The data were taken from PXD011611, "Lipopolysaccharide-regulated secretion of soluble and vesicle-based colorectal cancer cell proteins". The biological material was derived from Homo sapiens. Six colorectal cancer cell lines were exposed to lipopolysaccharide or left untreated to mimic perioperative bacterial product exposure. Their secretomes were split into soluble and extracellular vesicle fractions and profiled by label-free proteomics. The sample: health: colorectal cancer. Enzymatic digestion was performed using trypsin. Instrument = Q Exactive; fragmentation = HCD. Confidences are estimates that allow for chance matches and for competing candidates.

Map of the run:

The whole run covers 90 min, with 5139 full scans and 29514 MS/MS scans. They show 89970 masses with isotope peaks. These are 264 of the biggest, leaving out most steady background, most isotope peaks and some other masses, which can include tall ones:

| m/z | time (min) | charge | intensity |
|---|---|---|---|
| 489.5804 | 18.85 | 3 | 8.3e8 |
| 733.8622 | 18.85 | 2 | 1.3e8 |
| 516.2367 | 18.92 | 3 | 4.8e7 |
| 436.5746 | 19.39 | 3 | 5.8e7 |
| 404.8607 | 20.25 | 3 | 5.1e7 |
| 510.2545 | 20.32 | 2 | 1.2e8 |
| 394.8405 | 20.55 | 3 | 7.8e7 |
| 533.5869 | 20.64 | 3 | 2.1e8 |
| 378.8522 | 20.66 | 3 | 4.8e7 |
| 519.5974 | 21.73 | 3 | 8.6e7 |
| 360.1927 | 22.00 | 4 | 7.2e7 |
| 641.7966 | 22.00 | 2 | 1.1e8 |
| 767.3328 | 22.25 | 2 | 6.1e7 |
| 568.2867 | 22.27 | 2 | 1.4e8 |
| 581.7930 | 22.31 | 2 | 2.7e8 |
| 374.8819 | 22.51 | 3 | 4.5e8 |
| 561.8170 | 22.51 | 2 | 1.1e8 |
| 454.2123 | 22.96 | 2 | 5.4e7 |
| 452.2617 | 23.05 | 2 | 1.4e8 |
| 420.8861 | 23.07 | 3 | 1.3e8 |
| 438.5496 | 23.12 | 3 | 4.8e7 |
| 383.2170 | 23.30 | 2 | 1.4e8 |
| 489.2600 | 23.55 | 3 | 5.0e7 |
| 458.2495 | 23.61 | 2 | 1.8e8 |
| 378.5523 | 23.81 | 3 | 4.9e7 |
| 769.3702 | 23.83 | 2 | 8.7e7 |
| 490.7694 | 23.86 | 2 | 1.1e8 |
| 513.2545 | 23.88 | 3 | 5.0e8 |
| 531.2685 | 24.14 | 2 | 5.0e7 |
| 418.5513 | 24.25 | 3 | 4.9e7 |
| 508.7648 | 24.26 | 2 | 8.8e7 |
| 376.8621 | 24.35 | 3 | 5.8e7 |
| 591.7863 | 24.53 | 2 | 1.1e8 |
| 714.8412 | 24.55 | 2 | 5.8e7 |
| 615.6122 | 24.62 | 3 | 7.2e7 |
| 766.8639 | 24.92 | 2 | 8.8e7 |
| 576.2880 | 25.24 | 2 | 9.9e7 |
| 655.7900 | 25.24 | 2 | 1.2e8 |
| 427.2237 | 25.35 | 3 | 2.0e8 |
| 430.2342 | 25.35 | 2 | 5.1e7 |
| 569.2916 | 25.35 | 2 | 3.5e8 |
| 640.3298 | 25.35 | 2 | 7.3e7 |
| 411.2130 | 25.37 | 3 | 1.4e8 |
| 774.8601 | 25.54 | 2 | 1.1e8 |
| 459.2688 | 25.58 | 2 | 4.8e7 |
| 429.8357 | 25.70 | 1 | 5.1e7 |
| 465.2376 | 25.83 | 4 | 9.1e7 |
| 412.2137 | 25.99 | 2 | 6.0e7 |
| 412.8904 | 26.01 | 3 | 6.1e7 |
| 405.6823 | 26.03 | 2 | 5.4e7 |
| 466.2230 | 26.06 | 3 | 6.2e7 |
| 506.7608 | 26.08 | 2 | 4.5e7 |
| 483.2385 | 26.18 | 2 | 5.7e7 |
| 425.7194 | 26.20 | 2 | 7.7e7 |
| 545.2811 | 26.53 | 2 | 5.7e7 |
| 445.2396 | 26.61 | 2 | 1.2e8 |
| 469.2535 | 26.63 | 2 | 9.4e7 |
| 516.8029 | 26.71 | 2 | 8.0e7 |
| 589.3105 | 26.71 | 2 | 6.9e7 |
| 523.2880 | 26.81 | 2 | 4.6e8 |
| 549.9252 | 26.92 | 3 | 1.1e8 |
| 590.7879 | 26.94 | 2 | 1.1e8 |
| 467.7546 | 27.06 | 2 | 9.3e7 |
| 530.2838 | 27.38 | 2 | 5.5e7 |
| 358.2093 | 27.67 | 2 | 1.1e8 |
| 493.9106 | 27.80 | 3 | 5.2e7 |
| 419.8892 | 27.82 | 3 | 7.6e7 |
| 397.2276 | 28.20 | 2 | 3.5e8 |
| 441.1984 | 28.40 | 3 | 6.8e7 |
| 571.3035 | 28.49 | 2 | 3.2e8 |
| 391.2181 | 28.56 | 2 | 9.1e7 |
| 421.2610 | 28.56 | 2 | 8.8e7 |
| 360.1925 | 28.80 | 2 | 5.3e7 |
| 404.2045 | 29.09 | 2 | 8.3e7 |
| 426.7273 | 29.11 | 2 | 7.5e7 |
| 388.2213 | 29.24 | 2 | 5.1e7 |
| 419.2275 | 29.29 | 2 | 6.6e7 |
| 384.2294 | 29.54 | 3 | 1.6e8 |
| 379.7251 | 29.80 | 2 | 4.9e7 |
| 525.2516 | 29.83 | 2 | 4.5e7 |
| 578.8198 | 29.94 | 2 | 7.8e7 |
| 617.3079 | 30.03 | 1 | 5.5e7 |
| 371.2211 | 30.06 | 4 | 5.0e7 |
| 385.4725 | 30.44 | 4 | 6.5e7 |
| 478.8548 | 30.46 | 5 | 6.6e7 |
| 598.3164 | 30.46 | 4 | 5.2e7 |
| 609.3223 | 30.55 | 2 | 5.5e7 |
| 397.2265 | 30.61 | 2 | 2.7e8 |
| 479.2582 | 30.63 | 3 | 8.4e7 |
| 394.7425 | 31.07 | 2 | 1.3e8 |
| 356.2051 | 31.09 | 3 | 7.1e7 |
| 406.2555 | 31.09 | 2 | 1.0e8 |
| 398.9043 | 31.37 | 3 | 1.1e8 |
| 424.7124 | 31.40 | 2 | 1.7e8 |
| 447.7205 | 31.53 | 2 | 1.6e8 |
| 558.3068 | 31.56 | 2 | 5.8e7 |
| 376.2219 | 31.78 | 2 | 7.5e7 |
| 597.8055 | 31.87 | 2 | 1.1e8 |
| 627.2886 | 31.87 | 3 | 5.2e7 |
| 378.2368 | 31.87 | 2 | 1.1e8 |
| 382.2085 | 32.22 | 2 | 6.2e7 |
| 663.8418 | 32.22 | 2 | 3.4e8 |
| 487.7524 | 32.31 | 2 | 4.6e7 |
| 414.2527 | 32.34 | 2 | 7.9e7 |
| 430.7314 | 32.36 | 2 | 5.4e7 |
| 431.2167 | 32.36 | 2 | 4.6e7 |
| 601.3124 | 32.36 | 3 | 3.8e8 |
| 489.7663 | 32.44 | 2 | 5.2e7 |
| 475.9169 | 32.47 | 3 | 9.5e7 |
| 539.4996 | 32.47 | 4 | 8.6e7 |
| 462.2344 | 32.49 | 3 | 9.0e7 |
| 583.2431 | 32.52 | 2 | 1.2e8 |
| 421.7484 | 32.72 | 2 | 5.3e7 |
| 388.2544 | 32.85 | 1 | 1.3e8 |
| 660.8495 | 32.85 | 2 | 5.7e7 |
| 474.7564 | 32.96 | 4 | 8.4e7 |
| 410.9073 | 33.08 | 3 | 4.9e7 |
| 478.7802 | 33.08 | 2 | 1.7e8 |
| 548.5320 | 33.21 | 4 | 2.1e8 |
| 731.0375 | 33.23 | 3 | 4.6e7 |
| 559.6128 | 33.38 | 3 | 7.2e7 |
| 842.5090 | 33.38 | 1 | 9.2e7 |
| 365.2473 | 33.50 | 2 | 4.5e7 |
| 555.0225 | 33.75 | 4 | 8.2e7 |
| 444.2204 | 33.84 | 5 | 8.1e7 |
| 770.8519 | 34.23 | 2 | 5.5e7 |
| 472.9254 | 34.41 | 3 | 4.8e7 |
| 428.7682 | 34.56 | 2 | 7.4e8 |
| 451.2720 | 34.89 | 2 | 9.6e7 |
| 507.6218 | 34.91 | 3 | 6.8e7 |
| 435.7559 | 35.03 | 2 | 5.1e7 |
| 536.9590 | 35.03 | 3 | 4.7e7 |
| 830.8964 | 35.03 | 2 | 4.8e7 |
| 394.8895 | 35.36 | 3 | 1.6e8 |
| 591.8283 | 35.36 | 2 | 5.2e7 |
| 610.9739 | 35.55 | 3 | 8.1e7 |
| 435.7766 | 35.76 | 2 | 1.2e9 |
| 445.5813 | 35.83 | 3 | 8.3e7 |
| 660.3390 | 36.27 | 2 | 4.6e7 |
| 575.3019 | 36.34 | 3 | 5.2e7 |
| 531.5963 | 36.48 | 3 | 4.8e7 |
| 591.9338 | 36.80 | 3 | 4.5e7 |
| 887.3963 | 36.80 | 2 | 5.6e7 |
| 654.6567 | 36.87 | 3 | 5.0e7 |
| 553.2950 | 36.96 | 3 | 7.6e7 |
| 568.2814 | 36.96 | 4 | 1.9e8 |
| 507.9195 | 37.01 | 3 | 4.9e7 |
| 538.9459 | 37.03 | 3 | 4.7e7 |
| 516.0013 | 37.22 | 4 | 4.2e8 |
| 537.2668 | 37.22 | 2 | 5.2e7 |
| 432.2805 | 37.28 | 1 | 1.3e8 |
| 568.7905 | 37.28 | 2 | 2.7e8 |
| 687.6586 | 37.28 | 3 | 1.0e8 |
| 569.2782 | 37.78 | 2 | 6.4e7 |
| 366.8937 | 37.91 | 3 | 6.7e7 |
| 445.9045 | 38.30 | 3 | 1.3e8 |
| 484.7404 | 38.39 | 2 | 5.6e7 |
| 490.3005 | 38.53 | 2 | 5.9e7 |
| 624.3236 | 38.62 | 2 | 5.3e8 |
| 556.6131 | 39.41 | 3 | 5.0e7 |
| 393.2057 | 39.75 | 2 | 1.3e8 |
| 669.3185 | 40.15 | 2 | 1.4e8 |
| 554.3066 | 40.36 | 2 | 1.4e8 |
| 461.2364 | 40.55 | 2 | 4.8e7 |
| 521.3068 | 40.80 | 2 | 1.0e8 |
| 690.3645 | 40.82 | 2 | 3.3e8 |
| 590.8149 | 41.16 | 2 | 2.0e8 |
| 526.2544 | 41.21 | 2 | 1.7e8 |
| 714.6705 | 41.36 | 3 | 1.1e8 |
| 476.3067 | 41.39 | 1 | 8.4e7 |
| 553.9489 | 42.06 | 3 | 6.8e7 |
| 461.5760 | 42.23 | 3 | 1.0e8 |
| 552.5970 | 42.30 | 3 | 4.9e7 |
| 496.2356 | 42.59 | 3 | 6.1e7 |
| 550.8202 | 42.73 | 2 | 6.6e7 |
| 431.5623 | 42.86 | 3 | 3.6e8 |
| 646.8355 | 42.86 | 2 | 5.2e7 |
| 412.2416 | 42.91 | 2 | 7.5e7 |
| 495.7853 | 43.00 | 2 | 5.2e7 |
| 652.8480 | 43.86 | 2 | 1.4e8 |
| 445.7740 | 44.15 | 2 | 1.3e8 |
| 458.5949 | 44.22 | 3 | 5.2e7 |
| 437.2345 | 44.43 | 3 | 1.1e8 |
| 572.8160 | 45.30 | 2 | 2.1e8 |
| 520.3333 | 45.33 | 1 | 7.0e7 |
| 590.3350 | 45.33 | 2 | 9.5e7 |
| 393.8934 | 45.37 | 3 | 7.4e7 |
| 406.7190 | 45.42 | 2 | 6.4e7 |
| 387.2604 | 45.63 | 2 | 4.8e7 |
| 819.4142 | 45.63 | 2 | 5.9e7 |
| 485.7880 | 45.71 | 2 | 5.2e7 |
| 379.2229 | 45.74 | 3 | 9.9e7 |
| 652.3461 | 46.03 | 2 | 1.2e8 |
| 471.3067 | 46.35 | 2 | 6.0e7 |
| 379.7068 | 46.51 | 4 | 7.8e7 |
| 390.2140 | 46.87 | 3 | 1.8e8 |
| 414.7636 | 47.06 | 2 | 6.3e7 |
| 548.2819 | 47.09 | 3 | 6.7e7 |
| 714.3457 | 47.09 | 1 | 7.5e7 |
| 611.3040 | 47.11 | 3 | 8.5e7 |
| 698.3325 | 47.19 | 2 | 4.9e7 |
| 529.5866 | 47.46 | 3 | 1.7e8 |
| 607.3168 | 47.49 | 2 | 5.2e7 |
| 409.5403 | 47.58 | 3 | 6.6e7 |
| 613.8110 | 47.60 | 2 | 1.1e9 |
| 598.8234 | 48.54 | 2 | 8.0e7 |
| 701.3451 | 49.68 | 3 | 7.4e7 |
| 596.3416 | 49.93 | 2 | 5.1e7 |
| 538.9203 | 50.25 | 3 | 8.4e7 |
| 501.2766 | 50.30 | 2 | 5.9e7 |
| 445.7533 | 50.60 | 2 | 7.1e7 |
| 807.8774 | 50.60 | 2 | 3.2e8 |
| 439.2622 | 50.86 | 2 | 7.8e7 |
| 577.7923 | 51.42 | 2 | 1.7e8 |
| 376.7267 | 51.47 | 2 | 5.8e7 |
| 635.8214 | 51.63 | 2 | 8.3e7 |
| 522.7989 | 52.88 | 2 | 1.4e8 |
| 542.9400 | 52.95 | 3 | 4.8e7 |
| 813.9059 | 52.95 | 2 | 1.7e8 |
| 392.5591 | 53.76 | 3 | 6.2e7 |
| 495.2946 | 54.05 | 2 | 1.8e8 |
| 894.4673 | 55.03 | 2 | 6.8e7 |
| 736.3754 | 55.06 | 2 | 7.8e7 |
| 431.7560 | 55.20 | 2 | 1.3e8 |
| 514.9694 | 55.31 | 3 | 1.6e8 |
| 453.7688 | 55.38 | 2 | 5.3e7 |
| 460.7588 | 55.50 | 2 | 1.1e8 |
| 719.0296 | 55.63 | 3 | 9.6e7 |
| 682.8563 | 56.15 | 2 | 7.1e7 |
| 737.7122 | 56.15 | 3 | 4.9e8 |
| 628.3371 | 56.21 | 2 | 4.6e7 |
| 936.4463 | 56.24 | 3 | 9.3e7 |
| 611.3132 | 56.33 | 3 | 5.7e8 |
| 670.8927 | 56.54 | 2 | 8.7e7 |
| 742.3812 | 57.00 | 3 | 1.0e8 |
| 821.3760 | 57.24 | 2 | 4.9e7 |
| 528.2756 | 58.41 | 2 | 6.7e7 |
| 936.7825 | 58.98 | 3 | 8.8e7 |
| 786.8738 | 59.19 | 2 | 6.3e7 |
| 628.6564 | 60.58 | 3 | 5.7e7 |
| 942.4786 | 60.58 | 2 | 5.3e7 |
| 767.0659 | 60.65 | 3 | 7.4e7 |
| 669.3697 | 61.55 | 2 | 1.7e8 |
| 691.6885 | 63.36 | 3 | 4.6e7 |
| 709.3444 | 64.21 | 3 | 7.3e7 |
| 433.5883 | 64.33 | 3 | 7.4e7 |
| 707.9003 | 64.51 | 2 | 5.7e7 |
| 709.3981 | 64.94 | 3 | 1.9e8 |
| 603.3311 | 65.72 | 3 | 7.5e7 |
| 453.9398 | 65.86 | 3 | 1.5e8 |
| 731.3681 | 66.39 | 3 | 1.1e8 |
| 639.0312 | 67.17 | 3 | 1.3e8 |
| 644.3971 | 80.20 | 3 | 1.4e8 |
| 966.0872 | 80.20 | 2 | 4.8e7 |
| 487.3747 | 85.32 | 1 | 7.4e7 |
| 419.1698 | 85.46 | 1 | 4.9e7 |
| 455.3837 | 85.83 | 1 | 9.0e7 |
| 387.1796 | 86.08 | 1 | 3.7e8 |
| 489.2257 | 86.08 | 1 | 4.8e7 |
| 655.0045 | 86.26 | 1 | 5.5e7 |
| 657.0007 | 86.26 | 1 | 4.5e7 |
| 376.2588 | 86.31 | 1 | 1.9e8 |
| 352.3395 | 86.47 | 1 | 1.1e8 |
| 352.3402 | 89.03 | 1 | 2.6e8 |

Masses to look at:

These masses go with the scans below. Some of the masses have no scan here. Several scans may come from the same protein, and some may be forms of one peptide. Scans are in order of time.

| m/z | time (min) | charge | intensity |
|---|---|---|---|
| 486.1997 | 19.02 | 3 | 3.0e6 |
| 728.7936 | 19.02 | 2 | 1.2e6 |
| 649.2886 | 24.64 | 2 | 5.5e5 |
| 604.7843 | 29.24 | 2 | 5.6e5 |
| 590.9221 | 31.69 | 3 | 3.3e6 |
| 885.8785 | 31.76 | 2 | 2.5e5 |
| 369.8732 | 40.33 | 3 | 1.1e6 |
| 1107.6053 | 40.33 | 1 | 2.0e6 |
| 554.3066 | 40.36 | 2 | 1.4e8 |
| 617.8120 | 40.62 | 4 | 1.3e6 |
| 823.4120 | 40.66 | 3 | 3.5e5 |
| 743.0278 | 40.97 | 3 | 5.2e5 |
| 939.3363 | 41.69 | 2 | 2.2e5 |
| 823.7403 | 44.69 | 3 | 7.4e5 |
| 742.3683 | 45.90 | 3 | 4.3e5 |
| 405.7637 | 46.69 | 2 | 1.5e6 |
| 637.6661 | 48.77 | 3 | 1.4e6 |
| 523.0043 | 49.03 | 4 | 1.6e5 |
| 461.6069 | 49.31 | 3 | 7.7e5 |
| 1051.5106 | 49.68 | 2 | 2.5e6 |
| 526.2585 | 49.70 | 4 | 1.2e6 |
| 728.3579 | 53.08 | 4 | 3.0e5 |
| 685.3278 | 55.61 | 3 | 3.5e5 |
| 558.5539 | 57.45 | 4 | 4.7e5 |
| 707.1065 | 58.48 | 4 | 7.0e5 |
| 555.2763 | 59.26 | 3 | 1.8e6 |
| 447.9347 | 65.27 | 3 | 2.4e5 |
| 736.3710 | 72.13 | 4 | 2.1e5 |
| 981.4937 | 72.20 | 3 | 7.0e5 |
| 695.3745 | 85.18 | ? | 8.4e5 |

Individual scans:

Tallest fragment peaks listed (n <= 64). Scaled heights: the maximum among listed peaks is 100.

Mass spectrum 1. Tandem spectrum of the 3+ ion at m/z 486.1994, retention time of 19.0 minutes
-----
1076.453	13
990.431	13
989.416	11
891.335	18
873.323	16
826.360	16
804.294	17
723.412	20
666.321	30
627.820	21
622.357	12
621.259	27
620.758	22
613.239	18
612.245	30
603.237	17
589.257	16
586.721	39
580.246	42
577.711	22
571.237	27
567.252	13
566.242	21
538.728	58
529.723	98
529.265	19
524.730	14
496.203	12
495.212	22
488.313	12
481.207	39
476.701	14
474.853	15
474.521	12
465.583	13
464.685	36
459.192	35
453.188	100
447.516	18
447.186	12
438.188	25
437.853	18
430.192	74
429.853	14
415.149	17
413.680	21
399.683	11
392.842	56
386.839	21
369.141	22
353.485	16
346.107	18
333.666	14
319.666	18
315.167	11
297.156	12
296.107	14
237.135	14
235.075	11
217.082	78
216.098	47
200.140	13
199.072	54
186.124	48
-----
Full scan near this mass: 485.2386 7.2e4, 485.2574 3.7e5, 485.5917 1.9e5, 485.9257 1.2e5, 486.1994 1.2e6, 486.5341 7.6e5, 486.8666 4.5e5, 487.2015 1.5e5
Candidate: GKEDVHC[+57.0215]YSM[+15.9949]QS (secure)
Fragment ions: 186.124 = b2 | 315.167 = b3 | 430.192 = b4 | 529.265 = b5 | 666.321 = b6 | 333.666 = b6++ | 826.360 = b7 | 413.680 = b7++ | 989.416 = b8 | 495.212 = b8++ | 1076.453 = b9 | 538.728 = b9++ | 612.245 = b10++ | 216.098 = y2-H2O | 217.082 = y2-NH3 | 297.156 = b3-H2O | 529.723 = b9-H2O++ | 603.237 = b10-H2O++ | 481.207 = EDVH internal

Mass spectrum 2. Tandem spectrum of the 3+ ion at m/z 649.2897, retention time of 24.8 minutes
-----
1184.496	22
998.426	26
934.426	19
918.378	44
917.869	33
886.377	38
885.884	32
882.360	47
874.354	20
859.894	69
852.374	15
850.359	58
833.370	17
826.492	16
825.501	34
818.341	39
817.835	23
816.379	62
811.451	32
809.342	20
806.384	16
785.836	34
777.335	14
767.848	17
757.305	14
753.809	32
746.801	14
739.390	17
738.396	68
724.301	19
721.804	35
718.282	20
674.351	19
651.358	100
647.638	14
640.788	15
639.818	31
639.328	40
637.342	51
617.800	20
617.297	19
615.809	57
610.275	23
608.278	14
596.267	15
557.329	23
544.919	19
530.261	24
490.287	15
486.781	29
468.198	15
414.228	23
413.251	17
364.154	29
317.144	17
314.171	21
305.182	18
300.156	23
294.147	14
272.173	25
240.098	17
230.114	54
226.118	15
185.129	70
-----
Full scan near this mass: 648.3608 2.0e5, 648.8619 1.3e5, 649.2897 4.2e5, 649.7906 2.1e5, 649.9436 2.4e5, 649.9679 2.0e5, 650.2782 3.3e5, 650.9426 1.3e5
Candidate: unidentified

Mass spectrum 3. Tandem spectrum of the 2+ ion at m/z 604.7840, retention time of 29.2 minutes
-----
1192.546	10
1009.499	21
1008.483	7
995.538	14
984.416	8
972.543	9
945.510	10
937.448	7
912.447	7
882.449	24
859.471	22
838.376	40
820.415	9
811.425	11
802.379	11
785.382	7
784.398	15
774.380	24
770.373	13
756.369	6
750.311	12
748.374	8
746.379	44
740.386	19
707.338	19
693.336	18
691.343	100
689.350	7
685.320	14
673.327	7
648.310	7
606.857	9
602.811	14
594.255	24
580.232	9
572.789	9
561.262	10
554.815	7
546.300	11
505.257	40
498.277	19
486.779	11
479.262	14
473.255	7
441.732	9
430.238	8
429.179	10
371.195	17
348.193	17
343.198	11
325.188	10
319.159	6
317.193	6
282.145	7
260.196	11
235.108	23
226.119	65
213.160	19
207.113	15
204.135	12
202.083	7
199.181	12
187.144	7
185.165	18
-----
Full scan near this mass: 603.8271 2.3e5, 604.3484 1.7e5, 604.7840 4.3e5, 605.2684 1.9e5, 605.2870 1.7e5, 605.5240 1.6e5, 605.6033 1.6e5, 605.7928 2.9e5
Candidate: [+27.9949]-ATAVM[+15.9949]PDGQFK (uncertain); or AT[+27.9949]AVM[+15.9949]PDGQFK (outside chance)
Too few site-determining ions to place the modification firmly.
Fragment ions for the first candidate: 479.262 = y4 | 691.343 = y6 | 838.376 = y7 | 937.448 = y8 | 1008.483 = y9 | 371.195 = b4 | 673.327 = y6-H2O | 774.380 = y7-CH4SO | 343.198 = a4 | 572.789 = parent-CH4SO++

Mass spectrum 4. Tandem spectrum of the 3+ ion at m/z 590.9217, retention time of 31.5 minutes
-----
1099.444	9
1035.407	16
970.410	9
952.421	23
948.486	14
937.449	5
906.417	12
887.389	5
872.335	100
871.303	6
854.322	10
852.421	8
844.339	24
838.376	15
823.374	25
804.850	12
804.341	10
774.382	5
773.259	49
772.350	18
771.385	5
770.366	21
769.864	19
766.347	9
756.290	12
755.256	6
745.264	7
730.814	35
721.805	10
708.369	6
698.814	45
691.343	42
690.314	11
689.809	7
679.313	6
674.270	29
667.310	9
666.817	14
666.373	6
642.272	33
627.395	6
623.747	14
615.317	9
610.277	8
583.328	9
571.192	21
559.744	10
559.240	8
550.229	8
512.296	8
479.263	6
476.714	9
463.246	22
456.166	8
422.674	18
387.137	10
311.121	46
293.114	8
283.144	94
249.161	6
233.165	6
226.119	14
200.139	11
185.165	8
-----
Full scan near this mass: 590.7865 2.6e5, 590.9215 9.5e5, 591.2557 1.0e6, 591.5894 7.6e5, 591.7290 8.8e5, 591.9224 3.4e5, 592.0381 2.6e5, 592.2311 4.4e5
Candidate: YFLTM[+15.9949]EM[+15.9949]GSTDC[+57.0215]RK (secure)
Fragment ions: 463.246 = y3 | 679.313 = y5 | 766.347 = y6 | 823.374 = y7 | 970.410 = y8 | 1099.444 = y9 | 550.229 = y9++ | 623.747 = y10++ | 674.270 = y11++ | 730.814 = y12++ | 804.341 = y13++ | 906.417 = y8-CH4SO | 642.272 = y11-CH4SO++ | 698.814 = y12-CH4SO++ | 721.805 = y12-H2O++ | 772.350 = y13-CH4SO++ | 283.144 = a2 | 804.850 = y13++ isotope

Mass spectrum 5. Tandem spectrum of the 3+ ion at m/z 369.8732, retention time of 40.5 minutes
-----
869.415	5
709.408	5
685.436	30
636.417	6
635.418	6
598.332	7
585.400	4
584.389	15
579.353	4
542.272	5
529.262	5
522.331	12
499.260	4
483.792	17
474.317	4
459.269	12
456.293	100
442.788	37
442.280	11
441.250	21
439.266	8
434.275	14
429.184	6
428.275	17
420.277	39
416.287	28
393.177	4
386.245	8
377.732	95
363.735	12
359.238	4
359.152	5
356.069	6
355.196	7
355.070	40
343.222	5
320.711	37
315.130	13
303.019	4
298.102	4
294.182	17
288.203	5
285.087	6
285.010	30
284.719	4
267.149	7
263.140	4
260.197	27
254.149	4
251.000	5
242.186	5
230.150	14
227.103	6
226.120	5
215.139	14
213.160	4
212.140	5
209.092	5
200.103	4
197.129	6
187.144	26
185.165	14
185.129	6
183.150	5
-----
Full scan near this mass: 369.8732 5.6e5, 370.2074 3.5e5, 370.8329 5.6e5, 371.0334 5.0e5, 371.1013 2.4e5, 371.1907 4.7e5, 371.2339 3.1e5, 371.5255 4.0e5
Candidate: TIAQDYGVLK (probable)
Fragment ions: 260.197 = y2 | 416.287 = y4 | 579.353 = y5 | 215.139 = b2 | 529.262 = b5 | 242.186 = y2-H2O | 197.129 = b2-H2O | 187.144 = a2

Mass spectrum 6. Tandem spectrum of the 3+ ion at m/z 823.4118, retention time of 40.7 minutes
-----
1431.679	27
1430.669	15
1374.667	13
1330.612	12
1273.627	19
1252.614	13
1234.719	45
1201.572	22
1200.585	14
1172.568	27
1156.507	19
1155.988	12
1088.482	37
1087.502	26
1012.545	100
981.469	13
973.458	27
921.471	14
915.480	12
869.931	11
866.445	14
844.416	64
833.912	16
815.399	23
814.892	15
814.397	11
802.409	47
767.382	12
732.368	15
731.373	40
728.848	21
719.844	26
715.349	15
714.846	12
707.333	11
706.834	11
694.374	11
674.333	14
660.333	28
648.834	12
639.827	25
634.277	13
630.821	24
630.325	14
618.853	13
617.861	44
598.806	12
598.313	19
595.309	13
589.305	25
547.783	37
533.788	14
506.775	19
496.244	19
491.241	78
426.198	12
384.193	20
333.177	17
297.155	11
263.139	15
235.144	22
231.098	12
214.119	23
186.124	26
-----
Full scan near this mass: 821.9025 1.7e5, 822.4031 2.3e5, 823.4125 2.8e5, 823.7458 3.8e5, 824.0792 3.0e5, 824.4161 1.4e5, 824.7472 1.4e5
Candidate: TRVTGDHVDLTTC[+57.0215]PLAAGAQQEK (secure)
Fragment ions: 660.333 = y6 | 731.373 = y7 | 802.409 = y8 | 915.480 = y9 | 1012.545 = y10 | 506.775 = y10++ | 1172.568 = y11 | 1273.627 = y12 | 1374.667 = y13 | 630.325 = b6 | 767.382 = b7 | 384.193 = b7++ | 866.445 = b8 | 981.469 = b9 | 491.241 = b9++ | 547.783 = b10++ | 598.313 = b11++ | 648.834 = b12++ | 728.848 = b13++ | 833.912 = b15++ | 589.305 = b11-H2O++ | 639.827 = b12-H2O++ | 719.844 = b13-H2O++

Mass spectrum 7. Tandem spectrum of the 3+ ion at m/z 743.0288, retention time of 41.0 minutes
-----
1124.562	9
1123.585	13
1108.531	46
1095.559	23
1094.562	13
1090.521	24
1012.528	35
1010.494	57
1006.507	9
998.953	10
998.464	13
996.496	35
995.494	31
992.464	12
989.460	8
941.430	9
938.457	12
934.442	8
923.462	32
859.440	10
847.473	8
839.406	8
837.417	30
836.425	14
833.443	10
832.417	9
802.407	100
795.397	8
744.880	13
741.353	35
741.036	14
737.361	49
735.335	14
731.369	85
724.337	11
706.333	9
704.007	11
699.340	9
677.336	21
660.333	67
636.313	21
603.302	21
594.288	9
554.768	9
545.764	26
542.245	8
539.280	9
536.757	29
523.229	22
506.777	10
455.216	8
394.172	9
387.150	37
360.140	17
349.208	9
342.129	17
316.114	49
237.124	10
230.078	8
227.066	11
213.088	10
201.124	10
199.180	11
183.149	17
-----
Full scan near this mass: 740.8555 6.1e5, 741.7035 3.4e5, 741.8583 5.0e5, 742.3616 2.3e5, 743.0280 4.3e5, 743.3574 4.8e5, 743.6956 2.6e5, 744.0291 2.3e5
Candidate: unassigned

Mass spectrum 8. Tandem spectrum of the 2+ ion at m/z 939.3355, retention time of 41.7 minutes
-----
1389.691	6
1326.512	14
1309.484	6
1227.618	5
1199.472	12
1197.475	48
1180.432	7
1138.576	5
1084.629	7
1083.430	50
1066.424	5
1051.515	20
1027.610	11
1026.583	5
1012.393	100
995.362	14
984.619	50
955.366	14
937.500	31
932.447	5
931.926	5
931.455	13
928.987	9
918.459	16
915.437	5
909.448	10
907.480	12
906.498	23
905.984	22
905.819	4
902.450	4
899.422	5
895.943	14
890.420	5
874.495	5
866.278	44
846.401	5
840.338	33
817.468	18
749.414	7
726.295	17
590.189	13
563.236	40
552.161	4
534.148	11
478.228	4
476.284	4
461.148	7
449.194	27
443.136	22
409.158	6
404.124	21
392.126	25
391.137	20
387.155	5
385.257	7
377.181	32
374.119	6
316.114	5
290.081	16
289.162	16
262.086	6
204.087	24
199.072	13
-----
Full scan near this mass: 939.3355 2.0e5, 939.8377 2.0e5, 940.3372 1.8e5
Candidate: C[+39.9949]FTC[+57.0215]ENAGDNYNC[+57.0215]NR (favoured)
Fragment ions: 289.162 = y2 | 449.194 = y3 | 563.236 = y4 | 726.295 = y5 | 840.338 = y6 | 955.366 = y7 | 1012.393 = y8 | 1083.430 = y9 | 1197.475 = y10 | 1326.512 = y11 | 392.126 = b3 | 552.161 = b4 | 866.278 = b7 | 995.362 = y8-NH3 | 1180.432 = y10-NH3 | 1309.484 = y11-NH3 | 374.119 = b3-H2O | 534.148 = b4-H2O | 262.086 = TC[+57.0215] internal | 290.081 = C[+57.0215]E internal | 404.124 = C[+57.0215]EN internal

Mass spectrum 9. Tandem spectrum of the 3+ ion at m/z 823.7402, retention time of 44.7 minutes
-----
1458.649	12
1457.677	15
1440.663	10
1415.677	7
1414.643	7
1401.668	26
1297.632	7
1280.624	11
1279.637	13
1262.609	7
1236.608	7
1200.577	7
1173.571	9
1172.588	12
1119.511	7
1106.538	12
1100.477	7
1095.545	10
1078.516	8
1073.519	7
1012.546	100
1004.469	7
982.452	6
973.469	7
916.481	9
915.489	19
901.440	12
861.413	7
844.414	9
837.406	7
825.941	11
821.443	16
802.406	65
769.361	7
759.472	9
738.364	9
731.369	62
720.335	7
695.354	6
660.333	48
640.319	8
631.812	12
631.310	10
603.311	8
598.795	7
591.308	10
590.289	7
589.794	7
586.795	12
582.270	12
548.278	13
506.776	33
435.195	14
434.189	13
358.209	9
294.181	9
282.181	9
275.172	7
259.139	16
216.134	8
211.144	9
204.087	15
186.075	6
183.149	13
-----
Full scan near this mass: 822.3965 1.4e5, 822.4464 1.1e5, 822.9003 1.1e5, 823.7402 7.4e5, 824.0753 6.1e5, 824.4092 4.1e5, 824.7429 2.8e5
Compared with scan 6, this peptide measures about 0.99 Da heavier. The peaks in common include scan 6's y6, y7, y8, y9, y10, y10++ and y11. Shifted by that mass, divided by the ion's charge: that scan's b6 to 631.310, b9 to 982.452, b10++ to 548.278, b11++ to 598.795.
Candidate: TR[+0.9840]VTGDHVDLTTC[+57.0215]PLAAGAQQEK (probable)
Fragment ions: 603.311 = y5 | 660.333 = y6 | 731.369 = y7 | 802.406 = y8 | 915.489 = y9 | 1012.546 = y10 | 506.776 = y10++ | 1172.588 = y11 | 586.795 = y11++ | 259.139 = b2 | 358.209 = b3 | 631.310 = b6 | 982.452 = b9 | 1095.545 = b10 | 548.278 = b10++ | 598.795 = b11++ | 1297.632 = b12 | 1457.677 = b13 | 1078.516 = b10-NH3 | 589.794 = b11-H2O++ | 590.289 = b11-NH3++ | 1279.637 = b12-H2O | 1280.624 = b12-NH3 | 640.319 = b12-H2O++ | 1440.663 = b13-NH3 | 720.335 = b13-H2O++ | 769.361 = b14-NH3++ | 861.413 = b16-NH3++ | 183.149 = PL-CO internal | 211.144 = PL internal | 282.181 = PLA internal

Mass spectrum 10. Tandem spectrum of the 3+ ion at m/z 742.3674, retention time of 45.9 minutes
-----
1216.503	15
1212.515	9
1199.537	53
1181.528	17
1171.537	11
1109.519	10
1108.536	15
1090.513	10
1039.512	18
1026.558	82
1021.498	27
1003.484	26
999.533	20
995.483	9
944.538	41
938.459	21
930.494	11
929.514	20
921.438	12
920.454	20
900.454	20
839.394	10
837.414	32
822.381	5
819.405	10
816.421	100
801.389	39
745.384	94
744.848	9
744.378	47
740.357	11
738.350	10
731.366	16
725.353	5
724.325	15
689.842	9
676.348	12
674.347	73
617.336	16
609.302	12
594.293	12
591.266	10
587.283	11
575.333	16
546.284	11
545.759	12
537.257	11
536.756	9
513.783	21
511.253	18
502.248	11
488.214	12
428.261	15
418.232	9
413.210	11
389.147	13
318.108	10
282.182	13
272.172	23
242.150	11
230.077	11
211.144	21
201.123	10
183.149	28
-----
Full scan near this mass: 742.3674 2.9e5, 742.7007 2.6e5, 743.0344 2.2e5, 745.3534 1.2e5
Candidate: VTGDHVDLTTC[+57.0215]PLAAGAQQE[+14.0157]K (probable)
Fragment ions: 418.232 = y3 | 546.284 = y4 | 674.347 = y6 | 745.384 = y7 | 816.421 = y8 | 929.514 = y9 | 1026.558 = y10 | 513.783 = y10++ | 201.123 = b2 | 609.302 = b6 | 724.325 = b7 | 837.414 = b8 | 938.459 = b9 | 1039.512 = b10 | 1199.537 = b11 | 819.405 = b8-H2O | 920.454 = b9-H2O | 1021.498 = b10-H2O | 511.253 = b10-H2O++ | 1181.528 = b11-H2O | 591.266 = b11-H2O++ | 1171.537 = a11 | 183.149 = PL-CO internal | 211.144 = PL internal | 282.182 = PLA internal

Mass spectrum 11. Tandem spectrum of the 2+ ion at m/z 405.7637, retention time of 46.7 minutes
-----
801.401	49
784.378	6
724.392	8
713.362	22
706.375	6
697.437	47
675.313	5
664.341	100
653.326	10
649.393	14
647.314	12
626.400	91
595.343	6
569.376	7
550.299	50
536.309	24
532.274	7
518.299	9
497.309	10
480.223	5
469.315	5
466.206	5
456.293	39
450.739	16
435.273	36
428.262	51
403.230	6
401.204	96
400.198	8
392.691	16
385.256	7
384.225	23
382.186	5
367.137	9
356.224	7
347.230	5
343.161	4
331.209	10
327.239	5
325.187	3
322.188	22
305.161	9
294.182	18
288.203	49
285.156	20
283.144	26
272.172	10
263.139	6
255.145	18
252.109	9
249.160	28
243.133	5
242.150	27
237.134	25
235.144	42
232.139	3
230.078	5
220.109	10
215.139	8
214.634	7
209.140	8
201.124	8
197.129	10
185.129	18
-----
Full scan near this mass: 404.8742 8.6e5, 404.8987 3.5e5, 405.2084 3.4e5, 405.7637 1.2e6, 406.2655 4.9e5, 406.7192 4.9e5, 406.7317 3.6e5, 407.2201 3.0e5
Candidate: LAGLALPR (secure)
Fragment ions: 272.172 = y2 | 385.256 = y3 | 456.293 = y4 | 569.376 = y5 | 626.400 = y6 | 697.437 = y7 | 185.129 = b2 | 242.150 = b3 | 255.145 = y2-NH3
Further peaks fit a co-eluting peptide: FYVHNDIFR, charge 3, m/z 404.21; its peaks: 322.188 = y2 | 435.273 = y3 | 550.299 = y4 | 664.341 = y5 | 801.401 = y6

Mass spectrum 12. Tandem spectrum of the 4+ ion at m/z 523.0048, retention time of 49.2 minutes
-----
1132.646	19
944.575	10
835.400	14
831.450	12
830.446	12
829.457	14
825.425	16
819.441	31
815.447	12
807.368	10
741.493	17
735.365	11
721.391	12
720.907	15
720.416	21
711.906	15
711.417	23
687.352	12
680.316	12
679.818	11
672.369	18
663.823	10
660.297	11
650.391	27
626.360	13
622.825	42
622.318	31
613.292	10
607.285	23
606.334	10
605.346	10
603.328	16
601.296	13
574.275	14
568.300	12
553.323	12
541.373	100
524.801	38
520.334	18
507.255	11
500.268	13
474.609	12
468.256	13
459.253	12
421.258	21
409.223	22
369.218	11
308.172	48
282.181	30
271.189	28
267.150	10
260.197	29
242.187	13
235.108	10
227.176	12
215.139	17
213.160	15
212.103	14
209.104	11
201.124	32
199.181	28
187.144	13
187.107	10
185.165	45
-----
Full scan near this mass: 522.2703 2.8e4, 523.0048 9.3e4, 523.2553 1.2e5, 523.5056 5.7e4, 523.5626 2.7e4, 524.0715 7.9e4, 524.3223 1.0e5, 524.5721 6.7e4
Candidate: NM[+15.9949]IKEVDEDFDSKLSFR (probable)
Fragment ions: 409.223 = y3 | 650.391 = y5 | 369.218 = y6++ | 500.268 = y8++ | 679.818 = y11++ | 720.416 = y6-NH3 | 613.292 = y10-H2O++ | 680.316 = y11++ isotope

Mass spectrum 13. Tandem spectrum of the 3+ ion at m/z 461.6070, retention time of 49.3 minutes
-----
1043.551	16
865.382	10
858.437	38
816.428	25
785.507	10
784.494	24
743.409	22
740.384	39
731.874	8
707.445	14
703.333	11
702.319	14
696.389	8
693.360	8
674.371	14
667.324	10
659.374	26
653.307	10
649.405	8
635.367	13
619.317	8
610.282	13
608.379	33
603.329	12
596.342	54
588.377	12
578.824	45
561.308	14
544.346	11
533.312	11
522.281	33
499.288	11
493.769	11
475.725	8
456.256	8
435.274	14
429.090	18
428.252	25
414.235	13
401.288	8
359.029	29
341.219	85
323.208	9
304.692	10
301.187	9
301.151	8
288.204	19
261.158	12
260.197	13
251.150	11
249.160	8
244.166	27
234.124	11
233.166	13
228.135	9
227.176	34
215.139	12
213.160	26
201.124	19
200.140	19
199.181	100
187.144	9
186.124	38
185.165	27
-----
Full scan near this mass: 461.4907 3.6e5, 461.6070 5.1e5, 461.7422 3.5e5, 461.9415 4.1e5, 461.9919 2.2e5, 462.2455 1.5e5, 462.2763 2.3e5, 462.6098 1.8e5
Candidate: LLLGKDFPASPPK (secure)
Fragment ions: 244.166 = y2 | 341.219 = y3 | 428.252 = y4 | 499.288 = y5 | 596.342 = y6 | 743.409 = y7 | 858.437 = y8 | 493.769 = y9++ | 1043.551 = y10 | 522.281 = y10++ | 578.824 = y11++ | 635.367 = y12++ | 227.176 = b2 | 323.208 = y3-H2O | 199.181 = a2 | 186.124 = GK internal | 301.151 = GKD internal | 414.235 = LGKD internal

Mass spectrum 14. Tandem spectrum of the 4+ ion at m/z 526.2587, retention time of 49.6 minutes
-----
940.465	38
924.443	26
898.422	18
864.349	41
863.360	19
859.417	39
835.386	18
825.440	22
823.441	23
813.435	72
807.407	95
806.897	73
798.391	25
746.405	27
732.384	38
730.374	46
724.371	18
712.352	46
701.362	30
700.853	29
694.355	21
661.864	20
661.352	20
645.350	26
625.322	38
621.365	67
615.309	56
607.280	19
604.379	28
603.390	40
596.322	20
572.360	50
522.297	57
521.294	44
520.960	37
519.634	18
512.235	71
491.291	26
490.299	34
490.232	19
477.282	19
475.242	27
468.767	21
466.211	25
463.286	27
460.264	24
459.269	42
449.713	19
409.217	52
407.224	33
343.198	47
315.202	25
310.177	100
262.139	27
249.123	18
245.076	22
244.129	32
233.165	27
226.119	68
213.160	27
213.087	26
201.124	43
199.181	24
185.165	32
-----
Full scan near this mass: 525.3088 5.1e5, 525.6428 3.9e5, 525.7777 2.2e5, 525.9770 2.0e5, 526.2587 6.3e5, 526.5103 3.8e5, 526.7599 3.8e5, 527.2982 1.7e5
Candidate: ATAVM[+15.9949]PDGQFKDISLSDYK (secure)
Fragment ions: 310.177 = y2 | 512.235 = y4 | 625.322 = y5 | 712.352 = y6 | 825.440 = y7 | 940.465 = y8 | 700.853 = y12++ | 806.897 = y14++ | 244.129 = b3 | 343.198 = b4 | 490.232 = b5 | 798.391 = y14-NH3++ | 226.119 = b3-H2O | 315.202 = a4

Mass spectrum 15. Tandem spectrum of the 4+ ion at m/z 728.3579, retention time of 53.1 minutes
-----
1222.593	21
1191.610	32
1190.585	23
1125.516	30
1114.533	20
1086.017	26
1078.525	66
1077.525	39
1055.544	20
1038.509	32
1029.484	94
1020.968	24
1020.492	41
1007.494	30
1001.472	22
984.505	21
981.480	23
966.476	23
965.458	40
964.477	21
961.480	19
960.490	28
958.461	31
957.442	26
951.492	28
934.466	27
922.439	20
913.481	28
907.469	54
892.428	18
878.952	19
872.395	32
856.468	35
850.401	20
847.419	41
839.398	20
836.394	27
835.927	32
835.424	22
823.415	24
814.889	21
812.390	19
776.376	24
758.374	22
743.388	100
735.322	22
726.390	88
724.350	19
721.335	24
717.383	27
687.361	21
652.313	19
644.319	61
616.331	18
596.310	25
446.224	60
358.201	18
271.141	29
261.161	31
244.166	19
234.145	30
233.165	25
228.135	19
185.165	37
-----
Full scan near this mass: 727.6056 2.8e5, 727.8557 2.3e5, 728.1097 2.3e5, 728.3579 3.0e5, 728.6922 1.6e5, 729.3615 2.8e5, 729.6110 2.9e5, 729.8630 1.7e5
Candidate: AAQAAVASYN[+0.9840]M[+15.9949]GSNSIYYFRDTHIIK via the M+2 peak (outside chance); or AAQAAVASYNM[+15.9949]GSNSIYYFRDTHIIK via the M+3 peak (outside chance)
The extra dalton could be deamidation or an isotope peak.
Fragment ions for the first candidate: 835.424 = y13++ | 878.952 = y14++ | 907.469 = y15++ | 1038.509 = y17++ | 271.141 = b3 | 726.390 = y11-NH3++ | 1029.484 = y17-H2O++ | 835.927 = y13++ isotope

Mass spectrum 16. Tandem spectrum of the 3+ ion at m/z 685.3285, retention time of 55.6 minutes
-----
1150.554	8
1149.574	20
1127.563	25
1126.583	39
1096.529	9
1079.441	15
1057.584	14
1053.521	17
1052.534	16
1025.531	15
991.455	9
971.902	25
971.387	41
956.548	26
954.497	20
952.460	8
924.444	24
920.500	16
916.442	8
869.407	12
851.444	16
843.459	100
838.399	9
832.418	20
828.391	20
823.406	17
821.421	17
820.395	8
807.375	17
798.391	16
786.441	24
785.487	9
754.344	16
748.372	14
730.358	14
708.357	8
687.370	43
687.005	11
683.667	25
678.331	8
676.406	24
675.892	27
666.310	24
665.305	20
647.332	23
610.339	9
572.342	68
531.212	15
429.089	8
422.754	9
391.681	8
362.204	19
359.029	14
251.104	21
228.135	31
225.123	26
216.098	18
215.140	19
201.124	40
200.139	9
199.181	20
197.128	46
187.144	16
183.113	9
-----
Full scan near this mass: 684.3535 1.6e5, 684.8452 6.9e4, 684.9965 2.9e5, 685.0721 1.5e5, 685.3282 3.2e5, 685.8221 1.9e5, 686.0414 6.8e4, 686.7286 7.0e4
Candidate: VQFQDM[+15.9949]C[+57.0215]ATIGVDPLASGK via the M+1 peak (probable)
Fragment ions: 362.204 = y4 | 572.342 = y6 | 687.370 = y7 | 786.441 = y8 | 843.459 = y9 | 956.548 = y10 | 1057.584 = y11 | 228.135 = b2 | 1079.441 = b9-H2O | 200.139 = a2 | 216.098 = ASG internal

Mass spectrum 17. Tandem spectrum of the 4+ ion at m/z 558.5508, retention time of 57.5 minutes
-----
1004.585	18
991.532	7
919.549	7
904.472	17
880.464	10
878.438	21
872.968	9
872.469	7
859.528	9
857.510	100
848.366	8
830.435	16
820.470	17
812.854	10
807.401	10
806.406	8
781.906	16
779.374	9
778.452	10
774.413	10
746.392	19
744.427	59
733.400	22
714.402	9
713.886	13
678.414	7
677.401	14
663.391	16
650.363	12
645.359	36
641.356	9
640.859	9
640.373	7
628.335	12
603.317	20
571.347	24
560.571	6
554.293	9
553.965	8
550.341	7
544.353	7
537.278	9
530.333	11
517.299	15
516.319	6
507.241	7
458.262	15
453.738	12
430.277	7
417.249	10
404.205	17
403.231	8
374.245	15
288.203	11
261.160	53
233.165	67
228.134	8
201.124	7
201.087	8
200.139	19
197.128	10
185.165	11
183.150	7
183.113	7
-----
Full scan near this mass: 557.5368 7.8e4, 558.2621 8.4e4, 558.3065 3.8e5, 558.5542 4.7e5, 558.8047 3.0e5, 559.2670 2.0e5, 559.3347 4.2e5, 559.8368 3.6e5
Candidate: KSELLPAGWNNNKDLYVLR via the M+1 peak (favoured)
Fragment ions: 288.203 = y2 | 550.341 = y4 | 778.452 = y6 | 746.392 = y12++ | 781.906 = y13++ | 830.435 = y14++ | 553.965 = y14+++ | 458.262 = b4 | 571.347 = b5

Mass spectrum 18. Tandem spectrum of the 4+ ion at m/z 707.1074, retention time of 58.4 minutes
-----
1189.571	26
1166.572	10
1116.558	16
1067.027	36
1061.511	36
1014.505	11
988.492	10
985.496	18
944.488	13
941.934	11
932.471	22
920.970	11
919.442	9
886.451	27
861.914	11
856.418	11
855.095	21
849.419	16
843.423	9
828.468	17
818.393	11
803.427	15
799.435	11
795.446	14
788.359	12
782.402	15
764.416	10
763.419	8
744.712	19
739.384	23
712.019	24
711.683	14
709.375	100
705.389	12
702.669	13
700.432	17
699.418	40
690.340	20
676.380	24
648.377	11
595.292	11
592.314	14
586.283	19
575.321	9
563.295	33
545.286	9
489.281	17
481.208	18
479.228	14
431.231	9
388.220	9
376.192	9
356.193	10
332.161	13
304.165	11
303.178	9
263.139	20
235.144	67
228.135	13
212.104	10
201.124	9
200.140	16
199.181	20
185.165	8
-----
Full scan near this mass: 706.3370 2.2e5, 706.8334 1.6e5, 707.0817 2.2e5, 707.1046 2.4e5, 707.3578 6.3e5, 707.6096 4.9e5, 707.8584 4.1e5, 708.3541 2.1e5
Candidate: YVW[+31.9898]LVYEQDRPLKC[+57.0215]DEPILSNR (probable)
Fragment ions: 376.192 = y3 | 489.281 = y4 | 699.418 = y6 | 828.468 = y7 | 799.435 = y13++ | 920.970 = y15++ | 985.496 = y16++ | 1067.027 = y17++ | 711.683 = y17+++ | 1116.558 = y18++ | 744.712 = y18+++ | 782.402 = y19+++ | 855.095 = y20+++ | 263.139 = b2 | 481.208 = b3 | 856.418 = b6 | 235.144 = a2 | 431.231 = VW[+31.9898]L internal | 712.019 = y17+++ isotope

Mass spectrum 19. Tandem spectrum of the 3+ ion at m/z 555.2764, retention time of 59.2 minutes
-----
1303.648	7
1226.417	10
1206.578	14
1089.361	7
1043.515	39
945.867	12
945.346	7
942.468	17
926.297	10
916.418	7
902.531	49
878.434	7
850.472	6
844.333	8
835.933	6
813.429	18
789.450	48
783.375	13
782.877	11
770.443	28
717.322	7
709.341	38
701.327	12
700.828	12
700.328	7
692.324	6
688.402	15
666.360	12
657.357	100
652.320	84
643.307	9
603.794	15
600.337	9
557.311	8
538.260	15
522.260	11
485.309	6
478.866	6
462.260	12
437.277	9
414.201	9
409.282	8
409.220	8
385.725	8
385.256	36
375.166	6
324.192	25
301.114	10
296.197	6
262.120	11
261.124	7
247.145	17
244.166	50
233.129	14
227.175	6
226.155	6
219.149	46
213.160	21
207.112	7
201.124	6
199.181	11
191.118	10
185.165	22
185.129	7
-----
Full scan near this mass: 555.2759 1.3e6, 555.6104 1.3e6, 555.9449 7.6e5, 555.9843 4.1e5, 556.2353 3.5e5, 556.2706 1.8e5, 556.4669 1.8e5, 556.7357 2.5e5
Candidate: VFNPYTEFKEFSR (secure)
Fragment ions: 409.220 = y3 | 538.260 = y4 | 666.360 = y5 | 813.429 = y6 | 942.468 = y7 | 1043.515 = y8 | 522.260 = y8++ | 1206.578 = y9 | 603.794 = y9++ | 652.320 = y10++ | 709.341 = y11++ | 782.877 = y12++ | 247.145 = b2 | 261.124 = y4-NH3++ | 700.828 = y11-NH3++ | 219.149 = a2 | 375.166 = NPY internal | 701.327 = y11-NH3++ isotope | 783.375 = y12++ isotope

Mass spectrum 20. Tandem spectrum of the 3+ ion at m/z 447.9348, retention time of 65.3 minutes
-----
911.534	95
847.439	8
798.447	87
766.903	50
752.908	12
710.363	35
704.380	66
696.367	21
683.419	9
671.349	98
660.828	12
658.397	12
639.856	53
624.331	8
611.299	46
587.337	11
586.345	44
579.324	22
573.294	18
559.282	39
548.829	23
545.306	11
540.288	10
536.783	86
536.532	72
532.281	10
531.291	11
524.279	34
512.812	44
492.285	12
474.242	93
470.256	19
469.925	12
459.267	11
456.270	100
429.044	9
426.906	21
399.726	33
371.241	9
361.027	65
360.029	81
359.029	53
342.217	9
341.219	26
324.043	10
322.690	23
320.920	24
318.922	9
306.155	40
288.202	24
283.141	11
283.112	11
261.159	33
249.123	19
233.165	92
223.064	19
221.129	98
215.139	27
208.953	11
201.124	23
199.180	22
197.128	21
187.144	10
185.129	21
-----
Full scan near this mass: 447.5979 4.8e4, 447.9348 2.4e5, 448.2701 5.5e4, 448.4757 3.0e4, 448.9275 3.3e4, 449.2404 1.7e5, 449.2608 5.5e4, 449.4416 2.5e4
Candidate: GLFIIDD[-18.0106]KGILR (favoured); or GLFIID[-18.0106]DKGILR (outside chance)
Too few site-determining ions to place the modification firmly.
Fragment ions for the first candidate: 288.202 = y2 | 683.419 = y6 | 342.217 = y6++ | 798.447 = y7 | 399.726 = y7++ | 911.534 = y8 | 456.270 = y8++ | 512.812 = y9++ | 586.345 = y10++ | 283.141 = D[-18.0106]KG internal

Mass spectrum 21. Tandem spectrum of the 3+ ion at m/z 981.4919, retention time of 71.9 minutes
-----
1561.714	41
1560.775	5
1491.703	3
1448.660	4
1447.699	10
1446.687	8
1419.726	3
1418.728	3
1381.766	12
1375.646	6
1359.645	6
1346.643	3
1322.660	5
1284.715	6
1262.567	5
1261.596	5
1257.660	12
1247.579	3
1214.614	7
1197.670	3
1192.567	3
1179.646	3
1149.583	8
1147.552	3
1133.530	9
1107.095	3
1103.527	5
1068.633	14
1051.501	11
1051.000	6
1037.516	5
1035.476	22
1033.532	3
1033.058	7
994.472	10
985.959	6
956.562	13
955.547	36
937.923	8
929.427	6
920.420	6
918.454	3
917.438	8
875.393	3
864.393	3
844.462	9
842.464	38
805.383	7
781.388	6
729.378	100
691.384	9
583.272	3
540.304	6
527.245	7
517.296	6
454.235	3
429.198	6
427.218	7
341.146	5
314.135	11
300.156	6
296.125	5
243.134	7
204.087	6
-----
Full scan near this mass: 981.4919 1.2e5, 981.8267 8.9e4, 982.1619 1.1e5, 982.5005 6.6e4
Candidate: ADLESESFRPNLSDPSELLLPDQIEK (secure)
Fragment ions: 517.296 = y4 | 729.378 = y6 | 842.464 = y7 | 955.547 = y8 | 1068.633 = y9 | 1197.670 = y10 | 1284.715 = y11 | 1381.766 = y12 | 691.384 = y12++ | 300.156 = b3 | 429.198 = b4 | 1035.476 = b9 | 1359.645 = b12 | 1446.687 = b13 | 1561.714 = b14 | 937.923 = b17++ | 994.472 = b18++ | 1051.000 = b19++ | 864.393 = b16-H2O++ | 985.959 = b18-NH3++ | 1147.552 = b21-NH3++ | 243.134 = LE internal | 296.125 = PSE-H2O internal | 314.135 = PSE internal | 341.146 = PDQ internal | 427.218 = PSEL internal | 527.245 = PNLSD internal | 540.304 = PSELL internal | 583.272 = PDQIE internal | 1051.501 = b19++ isotope | 1447.699 = b13 isotope

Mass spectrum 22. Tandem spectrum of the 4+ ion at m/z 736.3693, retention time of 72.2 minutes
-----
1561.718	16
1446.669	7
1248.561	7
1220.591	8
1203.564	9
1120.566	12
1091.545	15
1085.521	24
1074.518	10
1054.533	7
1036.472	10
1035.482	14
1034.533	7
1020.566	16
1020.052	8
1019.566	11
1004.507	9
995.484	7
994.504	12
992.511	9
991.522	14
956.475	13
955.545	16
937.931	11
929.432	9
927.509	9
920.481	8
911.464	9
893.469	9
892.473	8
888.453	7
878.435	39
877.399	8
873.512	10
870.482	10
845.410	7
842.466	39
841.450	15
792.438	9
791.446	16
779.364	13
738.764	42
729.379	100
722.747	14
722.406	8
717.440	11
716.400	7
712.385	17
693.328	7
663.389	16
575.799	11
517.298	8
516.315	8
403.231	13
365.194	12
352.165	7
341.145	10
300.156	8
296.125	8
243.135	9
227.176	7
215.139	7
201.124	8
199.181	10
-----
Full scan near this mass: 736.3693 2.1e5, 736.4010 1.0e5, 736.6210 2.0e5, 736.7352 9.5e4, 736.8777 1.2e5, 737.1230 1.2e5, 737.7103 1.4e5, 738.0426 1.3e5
Same neutral mass as scan 21, at another charge and at about the same time. Recurring here: scan 21's b9, b13, b14, b17++, y4, y6, y7 and y8.
Candidate: ADLESESFRPNLSDPSELLLPDQIEK (probable)
Fragment ions: 517.298 = y4 | 729.379 = y6 | 365.194 = y6++ | 842.466 = y7 | 955.545 = y8 | 300.156 = b3 | 1035.482 = b9 | 1446.669 = b13 | 1561.718 = b14 | 937.931 = b17++ | 341.145 = PDQ internal

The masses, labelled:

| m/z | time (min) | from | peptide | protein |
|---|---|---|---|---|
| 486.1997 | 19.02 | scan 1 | GKEDVHC[+57.0215]YSM[+15.9949]QS | IGFBP3 |
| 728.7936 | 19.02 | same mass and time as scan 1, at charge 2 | GKEDVHC[+57.0215]YSM[+15.9949]QS | IGFBP3 |
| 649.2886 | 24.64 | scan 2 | no label | - |
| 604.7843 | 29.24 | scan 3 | [+27.9949]-ATAVM[+15.9949]PDGQFK (site uncertain) | PRDX1 |
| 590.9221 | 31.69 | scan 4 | YFLTM[+15.9949]EM[+15.9949]GSTDC[+57.0215]RK | CST6 |
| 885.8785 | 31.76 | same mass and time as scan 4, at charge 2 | YFLTM[+15.9949]EM[+15.9949]GSTDC[+57.0215]RK | CST6 |
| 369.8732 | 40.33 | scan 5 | TIAQDYGVLK | PRDX1 |
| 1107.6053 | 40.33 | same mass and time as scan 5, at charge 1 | TIAQDYGVLK | PRDX1 |
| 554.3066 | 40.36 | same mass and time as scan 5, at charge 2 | TIAQDYGVLK | PRDX1 |
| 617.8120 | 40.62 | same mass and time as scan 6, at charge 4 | TRVTGDHVDLTTC[+57.0215]PLAAGAQQEK | CST6 |
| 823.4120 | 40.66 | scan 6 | TRVTGDHVDLTTC[+57.0215]PLAAGAQQEK | CST6 |
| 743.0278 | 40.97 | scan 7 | no label | - |
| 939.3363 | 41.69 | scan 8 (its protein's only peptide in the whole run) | C[+39.9949]FTC[+57.0215]ENAGDNYNC[+57.0215]NR (uncertain) | LYPD6B, if the peptide is right (rests on one peptide) |
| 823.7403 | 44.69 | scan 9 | TR[+0.9840]VTGDHVDLTTC[+57.0215]PLAAGAQQEK | CST6 |
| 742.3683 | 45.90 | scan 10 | VTGDHVDLTTC[+57.0215]PLAAGAQQE[+14.0157]K | CST6 |
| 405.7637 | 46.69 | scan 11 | LAGLALPR | DUSP23 |
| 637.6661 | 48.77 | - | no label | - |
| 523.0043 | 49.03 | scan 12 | NM[+15.9949]IKEVDEDFDSKLSFR | EFHD2 |
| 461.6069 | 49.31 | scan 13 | LLLGKDFPASPPK | UBE2S |
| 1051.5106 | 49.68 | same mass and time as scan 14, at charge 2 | ATAVM[+15.9949]PDGQFKDISLSDYK | PRDX1 |
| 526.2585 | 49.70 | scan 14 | ATAVM[+15.9949]PDGQFKDISLSDYK | PRDX1 |
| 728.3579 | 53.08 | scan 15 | AAQAAVASYN[+0.9840]M[+15.9949]GSNSIYYFRDTHIIK via the M+2 peak (only a guess) | CST6, if the peptide is right |
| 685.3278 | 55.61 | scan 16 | VQFQDM[+15.9949]C[+57.0215]ATIGVDPLASGK via the M+1 peak | SNF8 |
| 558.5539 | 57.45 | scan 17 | KSELLPAGWNNNKDLYVLR via the M+1 peak (uncertain) | PSMF1, if the peptide is right |
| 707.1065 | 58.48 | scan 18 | YVW[+31.9898]LVYEQDRPLKC[+57.0215]DEPILSNR | PEBP1 |
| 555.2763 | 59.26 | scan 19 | VFNPYTEFKEFSR | EFHD2 |
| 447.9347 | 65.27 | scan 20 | GLFIIDD[-18.0106]KGILR (site uncertain) | PRDX1 (or a close relative) |
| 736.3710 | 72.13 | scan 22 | ADLESESFRPNLSDPSELLLPDQIEK | OXR1 |
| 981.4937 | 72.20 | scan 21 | ADLESESFRPNLSDPSELLLPDQIEK | OXR1 |
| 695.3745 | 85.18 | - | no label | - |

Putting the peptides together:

- Scans 3, 5, 14 and 20: 4 peptides of Peroxiredoxin-1 (PRDX1, Q06830). These scans cover residues 17-35, 111-120 and 129-140 of its 199 residues. 1 of the peptides could also come from a close relative.
- Scans 4, 6, 9 and 10: 3 peptides of Cystatin-M (CST6, Q15828). These scans cover residues 87-123 of its 149 residues. Scan 15 may belong here too.
- Scans 12 and 19: 2 peptides of EF-hand domain-containing protein D2 (EFHD2, Q96C19). These scans cover residues 79-91 and 135-151 of its 240 residues.